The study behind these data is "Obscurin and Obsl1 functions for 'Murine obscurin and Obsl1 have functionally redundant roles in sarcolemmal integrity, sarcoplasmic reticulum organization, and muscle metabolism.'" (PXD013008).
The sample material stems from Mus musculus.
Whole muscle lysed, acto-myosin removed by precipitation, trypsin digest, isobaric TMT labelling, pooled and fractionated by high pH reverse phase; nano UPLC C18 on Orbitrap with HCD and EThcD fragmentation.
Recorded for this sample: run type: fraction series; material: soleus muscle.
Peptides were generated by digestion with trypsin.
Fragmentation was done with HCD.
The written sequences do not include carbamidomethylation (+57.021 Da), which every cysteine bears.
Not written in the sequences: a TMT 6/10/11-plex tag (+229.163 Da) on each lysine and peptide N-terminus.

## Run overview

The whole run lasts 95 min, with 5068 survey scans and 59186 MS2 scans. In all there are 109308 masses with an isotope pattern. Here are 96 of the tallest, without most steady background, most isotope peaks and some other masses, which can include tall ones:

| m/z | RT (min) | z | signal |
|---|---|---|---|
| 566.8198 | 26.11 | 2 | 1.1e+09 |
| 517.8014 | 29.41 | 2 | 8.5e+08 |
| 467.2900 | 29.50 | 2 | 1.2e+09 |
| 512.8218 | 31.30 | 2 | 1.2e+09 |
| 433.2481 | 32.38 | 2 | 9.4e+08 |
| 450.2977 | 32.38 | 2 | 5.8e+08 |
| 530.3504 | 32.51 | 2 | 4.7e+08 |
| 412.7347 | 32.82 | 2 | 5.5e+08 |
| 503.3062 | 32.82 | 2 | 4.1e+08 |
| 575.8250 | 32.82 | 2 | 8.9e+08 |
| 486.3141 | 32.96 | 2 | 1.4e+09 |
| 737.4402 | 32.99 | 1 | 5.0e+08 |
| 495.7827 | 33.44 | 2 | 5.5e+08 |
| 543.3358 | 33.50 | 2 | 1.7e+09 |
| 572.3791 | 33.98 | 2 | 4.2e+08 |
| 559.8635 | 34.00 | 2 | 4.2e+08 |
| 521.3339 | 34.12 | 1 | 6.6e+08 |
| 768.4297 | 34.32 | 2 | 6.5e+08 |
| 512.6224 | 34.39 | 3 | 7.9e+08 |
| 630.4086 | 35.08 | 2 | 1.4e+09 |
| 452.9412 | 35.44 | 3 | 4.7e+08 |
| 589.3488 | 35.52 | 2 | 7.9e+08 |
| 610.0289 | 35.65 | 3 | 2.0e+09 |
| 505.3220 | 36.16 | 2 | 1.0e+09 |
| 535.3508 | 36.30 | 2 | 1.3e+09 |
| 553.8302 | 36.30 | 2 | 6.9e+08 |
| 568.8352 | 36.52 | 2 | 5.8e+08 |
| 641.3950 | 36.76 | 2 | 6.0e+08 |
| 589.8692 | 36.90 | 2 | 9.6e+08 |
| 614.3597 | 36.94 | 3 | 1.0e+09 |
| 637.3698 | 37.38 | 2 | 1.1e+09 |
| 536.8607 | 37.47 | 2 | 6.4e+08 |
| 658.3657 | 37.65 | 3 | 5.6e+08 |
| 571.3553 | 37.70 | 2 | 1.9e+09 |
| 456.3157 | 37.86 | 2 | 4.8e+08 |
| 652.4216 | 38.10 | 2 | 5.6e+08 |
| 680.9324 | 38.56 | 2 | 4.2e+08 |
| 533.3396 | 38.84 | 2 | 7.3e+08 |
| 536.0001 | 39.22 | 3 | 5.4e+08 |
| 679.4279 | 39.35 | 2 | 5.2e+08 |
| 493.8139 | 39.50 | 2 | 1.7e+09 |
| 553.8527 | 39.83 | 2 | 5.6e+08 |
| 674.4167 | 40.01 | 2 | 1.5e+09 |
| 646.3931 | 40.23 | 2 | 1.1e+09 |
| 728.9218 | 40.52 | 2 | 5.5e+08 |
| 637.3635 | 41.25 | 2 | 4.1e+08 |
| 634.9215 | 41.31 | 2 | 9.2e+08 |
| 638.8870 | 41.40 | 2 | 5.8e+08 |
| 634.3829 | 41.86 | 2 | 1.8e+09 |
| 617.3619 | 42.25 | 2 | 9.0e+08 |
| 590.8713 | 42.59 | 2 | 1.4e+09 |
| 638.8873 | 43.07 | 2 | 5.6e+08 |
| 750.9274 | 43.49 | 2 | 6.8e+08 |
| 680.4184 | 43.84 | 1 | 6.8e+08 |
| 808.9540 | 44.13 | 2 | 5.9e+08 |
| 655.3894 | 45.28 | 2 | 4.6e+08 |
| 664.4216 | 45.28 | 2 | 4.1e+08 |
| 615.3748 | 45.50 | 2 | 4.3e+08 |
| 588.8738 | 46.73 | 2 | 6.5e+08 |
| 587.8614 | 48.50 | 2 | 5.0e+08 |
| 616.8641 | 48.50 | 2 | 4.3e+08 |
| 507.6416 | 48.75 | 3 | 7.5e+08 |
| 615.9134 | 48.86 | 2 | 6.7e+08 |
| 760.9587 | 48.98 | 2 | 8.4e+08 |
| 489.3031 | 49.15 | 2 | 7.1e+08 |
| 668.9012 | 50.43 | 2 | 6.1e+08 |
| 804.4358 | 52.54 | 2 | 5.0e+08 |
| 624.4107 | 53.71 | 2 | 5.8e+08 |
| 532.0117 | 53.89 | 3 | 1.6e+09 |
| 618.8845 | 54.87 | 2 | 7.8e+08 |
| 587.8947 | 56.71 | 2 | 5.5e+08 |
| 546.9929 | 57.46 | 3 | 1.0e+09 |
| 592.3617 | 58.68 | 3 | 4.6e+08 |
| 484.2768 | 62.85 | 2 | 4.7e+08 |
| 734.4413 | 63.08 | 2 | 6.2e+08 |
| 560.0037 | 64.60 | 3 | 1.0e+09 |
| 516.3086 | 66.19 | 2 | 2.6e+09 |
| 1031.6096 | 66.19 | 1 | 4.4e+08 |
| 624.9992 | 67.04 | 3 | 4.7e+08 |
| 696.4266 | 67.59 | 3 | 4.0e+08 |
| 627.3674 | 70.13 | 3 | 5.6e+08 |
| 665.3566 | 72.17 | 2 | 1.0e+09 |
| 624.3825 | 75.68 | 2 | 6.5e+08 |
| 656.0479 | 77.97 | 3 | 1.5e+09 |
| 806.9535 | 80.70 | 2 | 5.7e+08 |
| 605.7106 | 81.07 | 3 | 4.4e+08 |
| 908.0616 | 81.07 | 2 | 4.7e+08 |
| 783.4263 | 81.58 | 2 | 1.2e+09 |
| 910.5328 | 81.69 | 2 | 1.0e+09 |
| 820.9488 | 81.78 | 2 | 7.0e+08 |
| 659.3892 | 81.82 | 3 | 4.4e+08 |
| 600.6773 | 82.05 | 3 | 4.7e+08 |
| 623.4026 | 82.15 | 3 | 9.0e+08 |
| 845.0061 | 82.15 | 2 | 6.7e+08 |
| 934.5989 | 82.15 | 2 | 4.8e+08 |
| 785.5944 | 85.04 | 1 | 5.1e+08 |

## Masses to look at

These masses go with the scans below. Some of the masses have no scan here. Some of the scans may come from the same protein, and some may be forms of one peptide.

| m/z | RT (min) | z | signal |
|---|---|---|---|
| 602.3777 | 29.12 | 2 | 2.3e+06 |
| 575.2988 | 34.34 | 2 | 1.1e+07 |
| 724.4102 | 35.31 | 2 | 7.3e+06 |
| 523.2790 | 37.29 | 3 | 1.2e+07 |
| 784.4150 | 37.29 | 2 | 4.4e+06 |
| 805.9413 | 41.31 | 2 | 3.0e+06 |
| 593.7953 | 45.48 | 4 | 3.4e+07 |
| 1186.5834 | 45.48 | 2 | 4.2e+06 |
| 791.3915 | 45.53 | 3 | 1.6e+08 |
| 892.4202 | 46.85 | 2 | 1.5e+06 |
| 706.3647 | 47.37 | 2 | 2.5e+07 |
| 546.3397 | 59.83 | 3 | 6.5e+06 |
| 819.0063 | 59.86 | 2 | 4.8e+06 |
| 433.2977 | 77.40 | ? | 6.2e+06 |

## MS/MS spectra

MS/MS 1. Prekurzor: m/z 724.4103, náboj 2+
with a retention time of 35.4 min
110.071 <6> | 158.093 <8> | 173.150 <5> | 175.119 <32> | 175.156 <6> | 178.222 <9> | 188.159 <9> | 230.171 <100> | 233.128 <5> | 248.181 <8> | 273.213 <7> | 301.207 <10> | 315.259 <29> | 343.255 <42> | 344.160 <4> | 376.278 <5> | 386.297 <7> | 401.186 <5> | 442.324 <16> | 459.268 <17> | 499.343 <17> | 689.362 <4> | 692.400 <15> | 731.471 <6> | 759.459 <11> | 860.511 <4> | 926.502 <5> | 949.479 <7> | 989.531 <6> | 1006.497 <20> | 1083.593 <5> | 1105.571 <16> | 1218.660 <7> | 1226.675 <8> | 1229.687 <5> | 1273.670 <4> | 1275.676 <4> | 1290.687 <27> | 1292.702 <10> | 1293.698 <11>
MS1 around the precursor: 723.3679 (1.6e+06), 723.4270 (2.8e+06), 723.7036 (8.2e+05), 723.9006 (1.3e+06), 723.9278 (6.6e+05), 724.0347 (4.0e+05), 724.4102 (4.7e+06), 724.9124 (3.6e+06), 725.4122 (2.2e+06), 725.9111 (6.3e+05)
Peptide: LVGPYTEQGVR
Confidence: 99%
Identified fragments:
y1+ +R: 175.119
y4+ +QGV: 459.268
y6+ +TE: 689.362
y8+ +PY: 949.479
y9+ +G: 1006.497
y10+ +V: 1105.571
b1+ +L: 343.255
b2+ +V: 442.324
b3+ +G: 499.343
b5+ +PY: 759.459
b6+ +T: 860.511
y1-NH3+: 158.093
a1+: 315.259
a5+: 731.471
tag ion: 230.171

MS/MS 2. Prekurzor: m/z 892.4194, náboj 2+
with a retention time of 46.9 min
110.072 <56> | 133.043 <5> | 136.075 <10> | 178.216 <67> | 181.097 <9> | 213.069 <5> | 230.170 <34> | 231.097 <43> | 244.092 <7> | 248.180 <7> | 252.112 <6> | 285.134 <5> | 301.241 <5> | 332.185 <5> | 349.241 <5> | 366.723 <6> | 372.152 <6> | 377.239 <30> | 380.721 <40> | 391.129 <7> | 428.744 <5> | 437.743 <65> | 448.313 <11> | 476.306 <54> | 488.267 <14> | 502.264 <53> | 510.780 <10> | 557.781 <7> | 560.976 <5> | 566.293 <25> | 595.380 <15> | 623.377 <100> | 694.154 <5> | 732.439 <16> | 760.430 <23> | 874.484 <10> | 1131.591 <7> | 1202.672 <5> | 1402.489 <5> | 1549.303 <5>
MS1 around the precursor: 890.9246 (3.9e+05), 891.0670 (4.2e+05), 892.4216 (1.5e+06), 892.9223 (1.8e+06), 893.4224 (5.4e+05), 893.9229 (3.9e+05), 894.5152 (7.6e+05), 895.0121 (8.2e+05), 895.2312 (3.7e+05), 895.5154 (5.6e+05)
Peptide: FVFHNEQVYCPD
Confidence: 99%
Identified fragments:
y2+ +PD: 231.097
y3+ +C: 391.129
b1+ +F: 377.239
b2+ +V: 476.306
b3+ +F: 623.377
b4+ +H: 760.430
b5+ +N: 874.484
b6++ +E: 502.264
b7+ +Q: 1131.591
b7++: 566.293
b7-NH3++: 557.781
a1+: 349.241
a2+: 448.313
a3+: 595.380
a4+: 732.439
internal NE: 244.092
internal HN: 252.112
internal FH: 285.134
internal NEQ: 372.152
immonium H: 110.072
immonium C(cam): 133.043
immonium Y: 136.075
tag ion: 230.170

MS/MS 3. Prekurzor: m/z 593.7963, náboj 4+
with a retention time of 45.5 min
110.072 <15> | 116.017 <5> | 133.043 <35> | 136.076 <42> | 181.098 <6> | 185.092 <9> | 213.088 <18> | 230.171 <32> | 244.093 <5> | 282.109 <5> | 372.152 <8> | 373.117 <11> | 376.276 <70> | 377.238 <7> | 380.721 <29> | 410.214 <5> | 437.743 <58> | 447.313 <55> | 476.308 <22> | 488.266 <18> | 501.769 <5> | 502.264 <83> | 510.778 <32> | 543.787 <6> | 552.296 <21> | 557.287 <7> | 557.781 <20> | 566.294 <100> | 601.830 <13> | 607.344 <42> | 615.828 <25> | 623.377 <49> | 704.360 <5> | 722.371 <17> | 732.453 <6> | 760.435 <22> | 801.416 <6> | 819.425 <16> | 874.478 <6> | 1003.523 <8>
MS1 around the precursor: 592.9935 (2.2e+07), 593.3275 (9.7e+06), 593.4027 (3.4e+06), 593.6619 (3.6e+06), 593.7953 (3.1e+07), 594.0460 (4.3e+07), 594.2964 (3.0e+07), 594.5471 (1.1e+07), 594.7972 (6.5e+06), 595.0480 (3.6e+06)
Relative to scan 2, the neutral mass is about 588.33 Da heavier. Recurring here: that scan's b1+, b2+, b3+, b4+, b5+, b6++ and b7++. Moved by the same mass: scan 2's y2+ to 819.425 (y5+ here).
Peptide: FVFHNEQVYCPDCAK
Confidence: 99%
Identified fragments:
y1+ +K: 376.276
y2+ +A: 447.313
y3+ +C: 607.344
y4+ +D: 722.371
y5+ +P: 819.425
y5++: 410.214
b1+ +F: 377.238
b2+ +V: 476.308
b3+ +F: 623.377
b4+ +H: 760.435
b4++: 380.721
b5+ +N: 874.478
b5++: 437.743
b6+ +E: 1003.523
b6++: 502.264
b7++ +Q: 566.294
b8++ +V: 615.828
y4-H2O+: 704.360
y5-H2O+: 801.416
b7-H2O++: 557.287
b7-NH3++: 557.781
internal PD-CO: 185.092
internal PD: 213.088
internal NE: 244.093
internal NEQ: 372.152
internal CPD: 373.117
immonium H: 110.072
immonium C(cam): 133.043
immonium Y: 136.076
tag ion: 230.171

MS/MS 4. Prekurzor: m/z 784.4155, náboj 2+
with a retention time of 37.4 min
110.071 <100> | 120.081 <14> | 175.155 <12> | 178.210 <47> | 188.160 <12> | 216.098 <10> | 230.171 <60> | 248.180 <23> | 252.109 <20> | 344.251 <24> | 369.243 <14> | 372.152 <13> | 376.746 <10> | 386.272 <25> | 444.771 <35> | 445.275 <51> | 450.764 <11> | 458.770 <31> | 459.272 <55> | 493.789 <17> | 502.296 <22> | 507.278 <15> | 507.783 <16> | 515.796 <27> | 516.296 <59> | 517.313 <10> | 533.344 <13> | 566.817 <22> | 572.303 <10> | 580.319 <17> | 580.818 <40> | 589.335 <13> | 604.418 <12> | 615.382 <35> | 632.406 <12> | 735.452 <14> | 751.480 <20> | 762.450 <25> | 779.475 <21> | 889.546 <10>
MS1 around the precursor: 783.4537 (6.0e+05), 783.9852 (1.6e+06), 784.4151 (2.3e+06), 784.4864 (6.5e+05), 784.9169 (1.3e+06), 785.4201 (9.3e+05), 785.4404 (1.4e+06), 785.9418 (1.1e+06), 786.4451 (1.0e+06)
Peptide: RFVFHNEQVY
Confidence: 98%
Identified fragments:
b1+ +R: 386.272
b2+ +F: 533.344
b3+ +V: 632.406
b4+ +F: 779.475
b5++ +H: 458.770
b6++ +N: 515.796
b7++ +E: 580.319
b3-NH3+: 615.382
b4-NH3+: 762.450
b6-NH3++: 507.278
a3+: 604.418
a4+: 751.480
internal NEQ: 372.152
immonium H: 110.071
immonium F: 120.081
tag ion: 230.171
b6-NH3++ isotope: 507.783

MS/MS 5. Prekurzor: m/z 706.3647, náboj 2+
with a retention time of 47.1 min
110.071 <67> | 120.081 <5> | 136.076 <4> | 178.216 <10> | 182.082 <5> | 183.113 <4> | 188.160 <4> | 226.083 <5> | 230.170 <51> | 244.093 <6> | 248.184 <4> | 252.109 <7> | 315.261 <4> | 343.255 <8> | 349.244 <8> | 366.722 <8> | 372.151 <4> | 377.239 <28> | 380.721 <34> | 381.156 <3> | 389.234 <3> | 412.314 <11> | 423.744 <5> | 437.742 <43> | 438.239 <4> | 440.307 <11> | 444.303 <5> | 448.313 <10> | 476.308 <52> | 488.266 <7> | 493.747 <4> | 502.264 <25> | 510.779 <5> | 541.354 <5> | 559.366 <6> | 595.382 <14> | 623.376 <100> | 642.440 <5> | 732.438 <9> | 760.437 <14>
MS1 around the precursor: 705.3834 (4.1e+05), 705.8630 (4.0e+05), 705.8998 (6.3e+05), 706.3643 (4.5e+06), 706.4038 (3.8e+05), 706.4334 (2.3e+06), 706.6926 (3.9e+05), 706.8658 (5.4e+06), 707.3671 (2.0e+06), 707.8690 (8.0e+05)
Compared with scan 4, this peptide measures about 156.10 Da lighter. Shifted by that mass, divided by the ion's charge: scan 4's b2+ to 377.239 (b1+ here), b3+ to 476.308 (b2+ here), b4+ to 623.376 (b3+ here), b5++ to 380.721 (b4++ here), b6++ to 437.742 (b5++ here).
Peptide: FVFHNEQVY
Confidence: 99%
Identified fragments:
y1+ +Y: 182.082
b1+ +F: 377.239
b2+ +V: 476.308
b3+ +F: 623.376
b4+ +H: 760.437
b4++: 380.721
b5++ +N: 437.742
b6++ +E: 502.264
b6-NH3++: 493.747
a1+: 349.244
a2+: 448.313
a3+: 595.382
a4+: 732.438
internal NE-H2O: 226.083
internal NE: 244.093
internal HN: 252.109
internal NEQ: 372.151
immonium H: 110.071
immonium F: 120.081
immonium Y: 136.076
tag ion: 230.170

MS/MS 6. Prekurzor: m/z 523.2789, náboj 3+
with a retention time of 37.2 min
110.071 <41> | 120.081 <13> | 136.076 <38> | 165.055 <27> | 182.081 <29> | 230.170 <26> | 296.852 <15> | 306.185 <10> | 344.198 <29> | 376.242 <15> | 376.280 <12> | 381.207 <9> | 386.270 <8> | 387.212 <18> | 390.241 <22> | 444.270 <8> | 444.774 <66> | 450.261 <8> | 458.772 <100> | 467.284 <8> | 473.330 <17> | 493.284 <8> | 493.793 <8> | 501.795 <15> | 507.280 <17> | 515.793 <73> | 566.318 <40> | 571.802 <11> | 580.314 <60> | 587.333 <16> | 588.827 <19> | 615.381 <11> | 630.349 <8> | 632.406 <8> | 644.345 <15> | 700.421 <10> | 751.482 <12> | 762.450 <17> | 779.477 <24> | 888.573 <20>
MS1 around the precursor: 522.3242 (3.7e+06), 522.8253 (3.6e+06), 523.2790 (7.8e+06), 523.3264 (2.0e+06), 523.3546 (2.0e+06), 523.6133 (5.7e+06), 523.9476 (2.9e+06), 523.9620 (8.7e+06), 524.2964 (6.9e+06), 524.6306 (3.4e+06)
Same neutral mass as scan 4, in a different charge state and at about the same time. The peaks in common include scan 4's b1+, b3+, b4+, b5++, b6++ and b7++.
Peptide: RFVFHNEQVY
Confidence: 99%
Identified fragments:
y1+ +Y: 182.081
b1+ +R: 386.270
b3+ +FV: 632.406
b4+ +F: 779.477
b4++: 390.241
b5++ +H: 458.772
b6++ +N: 515.793
b7++ +E: 580.314
b8++ +Q: 644.345
b3-NH3+: 615.381
b4-NH3+: 762.450
b5-NH3++: 450.261
b6-NH3++: 507.280
b7-NH3++: 571.802
a4+: 751.482
immonium H: 110.071
immonium F: 120.081
immonium Y: 136.076
tag ion: 230.170

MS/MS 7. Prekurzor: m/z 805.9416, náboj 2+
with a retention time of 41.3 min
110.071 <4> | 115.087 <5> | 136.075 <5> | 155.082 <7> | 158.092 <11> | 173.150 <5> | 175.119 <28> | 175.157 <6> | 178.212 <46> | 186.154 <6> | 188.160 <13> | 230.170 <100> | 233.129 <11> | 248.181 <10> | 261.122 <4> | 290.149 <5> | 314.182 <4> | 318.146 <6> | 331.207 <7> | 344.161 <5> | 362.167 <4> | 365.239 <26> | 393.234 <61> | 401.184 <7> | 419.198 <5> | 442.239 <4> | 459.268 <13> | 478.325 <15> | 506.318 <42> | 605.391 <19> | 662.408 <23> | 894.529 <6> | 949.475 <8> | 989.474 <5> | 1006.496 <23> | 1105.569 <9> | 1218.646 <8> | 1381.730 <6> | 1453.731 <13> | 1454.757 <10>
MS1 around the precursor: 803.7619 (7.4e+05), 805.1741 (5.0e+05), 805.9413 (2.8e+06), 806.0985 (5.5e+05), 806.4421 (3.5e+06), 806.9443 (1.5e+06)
Against scan 1, this peptide measures about 163.06 Da heavier. Shared peaks include scan 1's y1+, y4+, y8+, y9+ and y10+. Moved by the same mass: scan 1's b1+ to 506.318 (b2+ here), b2+ to 605.391 (b3+ here), b3+ to 662.408 (b4+ here).
Peptide: YLVGPYTEQGVR
Confidence: 99%
Identified fragments:
y1+ +R: 175.119
y3+ +GV: 331.207
y4+ +Q: 459.268
y8+: 949.475
y9+ +G: 1006.496
y10+ +V: 1105.569
y11+ +L: 1218.646
b1+ +Y: 393.234
b2+ +L: 506.318
b3+ +V: 605.391
b4+ +G: 662.408
y1-NH3+: 158.092
y3-NH3+: 314.182
y4-NH3+: 442.239
y9-NH3+: 989.474
a1+: 365.239
a2+: 478.325
internal GP: 155.082
internal PY-CO: 233.129
internal PY: 261.122
internal GPY: 318.146
immonium Y: 136.075
tag ion: 230.170

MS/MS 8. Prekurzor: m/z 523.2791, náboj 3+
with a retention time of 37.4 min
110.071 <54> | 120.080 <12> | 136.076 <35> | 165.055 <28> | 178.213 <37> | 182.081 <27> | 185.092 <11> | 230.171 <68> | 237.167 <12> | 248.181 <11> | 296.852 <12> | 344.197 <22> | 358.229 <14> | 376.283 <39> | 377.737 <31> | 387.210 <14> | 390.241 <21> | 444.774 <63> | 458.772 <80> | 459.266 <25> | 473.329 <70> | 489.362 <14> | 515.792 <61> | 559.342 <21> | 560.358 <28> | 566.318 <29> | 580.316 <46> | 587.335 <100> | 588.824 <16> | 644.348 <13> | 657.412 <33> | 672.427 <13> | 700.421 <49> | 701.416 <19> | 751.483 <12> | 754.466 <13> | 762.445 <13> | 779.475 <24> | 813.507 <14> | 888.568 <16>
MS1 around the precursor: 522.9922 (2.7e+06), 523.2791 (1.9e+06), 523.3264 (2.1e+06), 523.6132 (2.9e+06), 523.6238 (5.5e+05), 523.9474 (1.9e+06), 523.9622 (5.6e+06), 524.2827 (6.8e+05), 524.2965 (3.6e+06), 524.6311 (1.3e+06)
Same precursor as scan 6 and at about the same time. Shared peaks include scan 6's b4+, b4++, b5++, b6++, b7++, b8++ and y1+.
Peptide: RFVFHNEQVY
Confidence: 99%
Identified fragments:
y1+ +Y: 182.081
b4+: 779.475
b4++: 390.241
b5++ +H: 458.772
b6++ +N: 515.792
b7++ +E: 580.316
b8++ +Q: 644.348
b4-NH3+: 762.445
a4+: 751.483
immonium H: 110.071
immonium F: 120.080
immonium Y: 136.076
tag ion: 230.171

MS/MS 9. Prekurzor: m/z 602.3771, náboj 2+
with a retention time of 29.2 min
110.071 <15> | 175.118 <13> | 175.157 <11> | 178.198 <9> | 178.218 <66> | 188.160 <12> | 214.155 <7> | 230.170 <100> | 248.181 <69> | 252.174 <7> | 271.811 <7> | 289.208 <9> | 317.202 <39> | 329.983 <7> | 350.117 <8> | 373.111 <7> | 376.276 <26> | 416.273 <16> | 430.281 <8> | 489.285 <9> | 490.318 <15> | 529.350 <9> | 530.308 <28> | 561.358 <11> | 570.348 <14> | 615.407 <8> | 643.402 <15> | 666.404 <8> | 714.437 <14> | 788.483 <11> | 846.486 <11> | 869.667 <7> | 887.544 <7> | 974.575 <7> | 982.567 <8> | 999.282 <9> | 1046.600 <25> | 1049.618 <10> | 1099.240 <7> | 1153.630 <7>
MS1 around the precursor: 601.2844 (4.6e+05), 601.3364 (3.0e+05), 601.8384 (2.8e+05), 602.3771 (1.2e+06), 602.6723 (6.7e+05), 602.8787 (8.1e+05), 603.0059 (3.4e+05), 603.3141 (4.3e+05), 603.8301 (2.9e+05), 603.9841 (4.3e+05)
Peptide: SVNLANK
Confidence: 99%
Identified fragments:
y1+ +K: 376.276
y2+ +N: 490.318
y3+ +A: 561.358
y5+ +NL: 788.483
y6+ +V: 887.544
b1+ +S: 317.202
b2+ +V: 416.273
b3+ +N: 530.308
b4+ +L: 643.402
b5+ +A: 714.437
a1+: 289.208
a4+: 615.407
tag ion: 230.170

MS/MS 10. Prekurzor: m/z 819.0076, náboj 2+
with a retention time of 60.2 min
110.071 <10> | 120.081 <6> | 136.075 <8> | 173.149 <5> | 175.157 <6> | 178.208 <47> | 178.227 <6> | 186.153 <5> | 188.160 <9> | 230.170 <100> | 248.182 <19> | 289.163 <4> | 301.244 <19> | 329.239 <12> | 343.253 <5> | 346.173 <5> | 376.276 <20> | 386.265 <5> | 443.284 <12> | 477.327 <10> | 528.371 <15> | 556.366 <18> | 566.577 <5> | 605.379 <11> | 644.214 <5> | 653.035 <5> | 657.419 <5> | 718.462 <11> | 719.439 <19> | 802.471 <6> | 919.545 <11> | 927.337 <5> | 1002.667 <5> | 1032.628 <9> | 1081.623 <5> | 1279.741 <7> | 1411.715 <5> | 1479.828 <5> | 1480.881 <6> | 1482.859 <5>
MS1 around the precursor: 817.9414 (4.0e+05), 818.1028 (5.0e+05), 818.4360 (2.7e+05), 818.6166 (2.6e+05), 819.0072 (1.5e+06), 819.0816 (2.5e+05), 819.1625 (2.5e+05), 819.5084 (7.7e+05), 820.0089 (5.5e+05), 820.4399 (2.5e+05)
Peptide: VGGIYTVLQTK
Confidence: 99%
Identified fragments:
y1+ +K: 376.276
y2+ +T: 477.327
y3+ +Q: 605.379
y4+ +L: 718.462
b1+ +V: 329.239
b2+ +G: 386.265
b3+ +G: 443.284
b4+ +I: 556.366
b5+ +Y: 719.439
b7+ +TV: 919.545
b8+ +L: 1032.628
b6-H2O+: 802.471
a1+: 301.244
a4+: 528.371
immonium Y: 136.075
tag ion: 230.170

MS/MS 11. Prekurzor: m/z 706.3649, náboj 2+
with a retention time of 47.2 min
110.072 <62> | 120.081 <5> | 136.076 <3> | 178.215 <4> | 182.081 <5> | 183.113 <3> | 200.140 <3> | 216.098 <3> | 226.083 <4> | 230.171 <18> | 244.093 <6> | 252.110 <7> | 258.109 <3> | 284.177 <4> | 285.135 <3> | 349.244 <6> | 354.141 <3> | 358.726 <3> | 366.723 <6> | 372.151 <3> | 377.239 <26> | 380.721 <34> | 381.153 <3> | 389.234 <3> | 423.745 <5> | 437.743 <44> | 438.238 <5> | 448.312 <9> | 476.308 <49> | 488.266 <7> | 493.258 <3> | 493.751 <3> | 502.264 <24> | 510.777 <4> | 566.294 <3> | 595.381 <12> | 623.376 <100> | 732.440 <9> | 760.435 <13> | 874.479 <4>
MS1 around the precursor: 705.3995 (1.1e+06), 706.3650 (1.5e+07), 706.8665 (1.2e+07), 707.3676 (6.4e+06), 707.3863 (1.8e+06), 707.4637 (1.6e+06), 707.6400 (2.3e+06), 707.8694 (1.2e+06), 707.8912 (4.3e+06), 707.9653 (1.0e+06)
The same precursor as scan 5 and at about the same time. Shared peaks include scan 5's b1+, b2+, b3+, b4+, b4++, b5++, b6++ and y1+.
Peptide: FVFHNEQVY
Confidence: 99%
Identified fragments:
y1+ +Y: 182.081
b1+ +F: 377.239
b2+ +V: 476.308
b3+ +F: 623.376
b4+ +H: 760.435
b4++: 380.721
b5+ +N: 874.479
b5++: 437.743
b6++ +E: 502.264
b7++ +Q: 566.294
b6-H2O++: 493.258
b6-NH3++: 493.751
a1+: 349.244
a2+: 448.312
a3+: 595.381
a4+: 732.440
internal NE-CO: 216.098
internal NE-H2O: 226.083
internal NE: 244.093
internal HN: 252.110
internal EQ: 258.109
internal FH: 285.135
internal NEQ-H2O: 354.141
internal NEQ: 372.151
internal HNE: 381.153
immonium H: 110.072
immonium F: 120.081
immonium Y: 136.076
tag ion: 230.171

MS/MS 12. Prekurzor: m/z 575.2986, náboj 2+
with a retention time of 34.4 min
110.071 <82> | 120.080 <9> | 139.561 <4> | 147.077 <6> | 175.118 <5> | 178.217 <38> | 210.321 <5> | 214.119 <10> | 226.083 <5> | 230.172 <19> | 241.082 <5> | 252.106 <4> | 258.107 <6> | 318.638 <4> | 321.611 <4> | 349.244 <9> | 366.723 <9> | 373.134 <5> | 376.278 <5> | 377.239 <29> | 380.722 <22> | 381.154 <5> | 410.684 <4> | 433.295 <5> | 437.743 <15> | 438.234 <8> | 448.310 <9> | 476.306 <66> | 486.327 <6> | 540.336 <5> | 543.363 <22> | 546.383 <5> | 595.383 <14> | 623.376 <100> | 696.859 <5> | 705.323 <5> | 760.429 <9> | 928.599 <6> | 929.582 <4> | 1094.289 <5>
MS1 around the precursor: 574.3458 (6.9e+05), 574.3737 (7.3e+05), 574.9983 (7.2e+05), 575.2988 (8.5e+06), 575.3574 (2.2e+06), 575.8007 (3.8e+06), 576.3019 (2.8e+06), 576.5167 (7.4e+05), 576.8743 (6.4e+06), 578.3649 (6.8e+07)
Against scan 5, this peptide measures about 262.13 Da lighter. The peaks in common include that scan's b1+, b2+, b3+, b4+, b4++ and b5++.
Peptide: FVFHNEQ
Confidence: 95%
Identified fragments:
y1+ +Q: 147.077
b1+ +F: 377.239
b2+ +V: 476.306
b3+ +F: 623.376
b4+ +H: 760.429
b4++: 380.722
b5++ +N: 437.743
y2-H2O+: 258.107
y3-NH3+: 373.134
a1+: 349.244
a2+: 448.310
a3+: 595.383
internal HNE: 381.154
immonium H: 110.071
immonium F: 120.080
tag ion: 230.172

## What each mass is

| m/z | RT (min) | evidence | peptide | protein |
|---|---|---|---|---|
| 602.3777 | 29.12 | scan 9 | SVNLANK | Fhl1 |
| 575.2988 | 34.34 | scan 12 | FVFHNEQ | Fhl1 |
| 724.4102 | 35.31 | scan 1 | LVGPYTEQGVR | Gys1 |
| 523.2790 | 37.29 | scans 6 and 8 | RFVFHNEQVY | Fhl1 |
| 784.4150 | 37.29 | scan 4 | RFVFHNEQVY | Fhl1 |
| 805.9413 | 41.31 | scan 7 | YLVGPYTEQGVR | Gys1 |
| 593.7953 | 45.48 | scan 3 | FVFHNEQVYCPDCAK | Fhl1 |
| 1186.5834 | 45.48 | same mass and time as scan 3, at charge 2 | FVFHNEQVYCPDCAK | Fhl1 |
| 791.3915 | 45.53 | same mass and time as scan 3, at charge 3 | FVFHNEQVYCPDCAK | Fhl1 |
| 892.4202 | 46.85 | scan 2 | FVFHNEQVYCPD | Fhl1 |
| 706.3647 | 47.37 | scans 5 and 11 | FVFHNEQVY | Fhl1 |
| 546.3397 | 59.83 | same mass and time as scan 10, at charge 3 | VGGIYTVLQTK | Gys1 |
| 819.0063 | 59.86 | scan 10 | VGGIYTVLQTK | Gys1 |
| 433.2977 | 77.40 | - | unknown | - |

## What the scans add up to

- Scans 1, 7 and 10: 3 peptides of Glycogen [starch] synthase, muscle (Gys1, Q9Z1E4). These scans cover residues 40-50 and 63-74 of its 738 residues.
- Scans 2, 3, 4, 5, 6, 8, 9, 11 and 12: 6 peptides of Four and a half LIM domains protein 1 (Fhl1, P97447). These scans cover residues 256-278 of its 280 residues.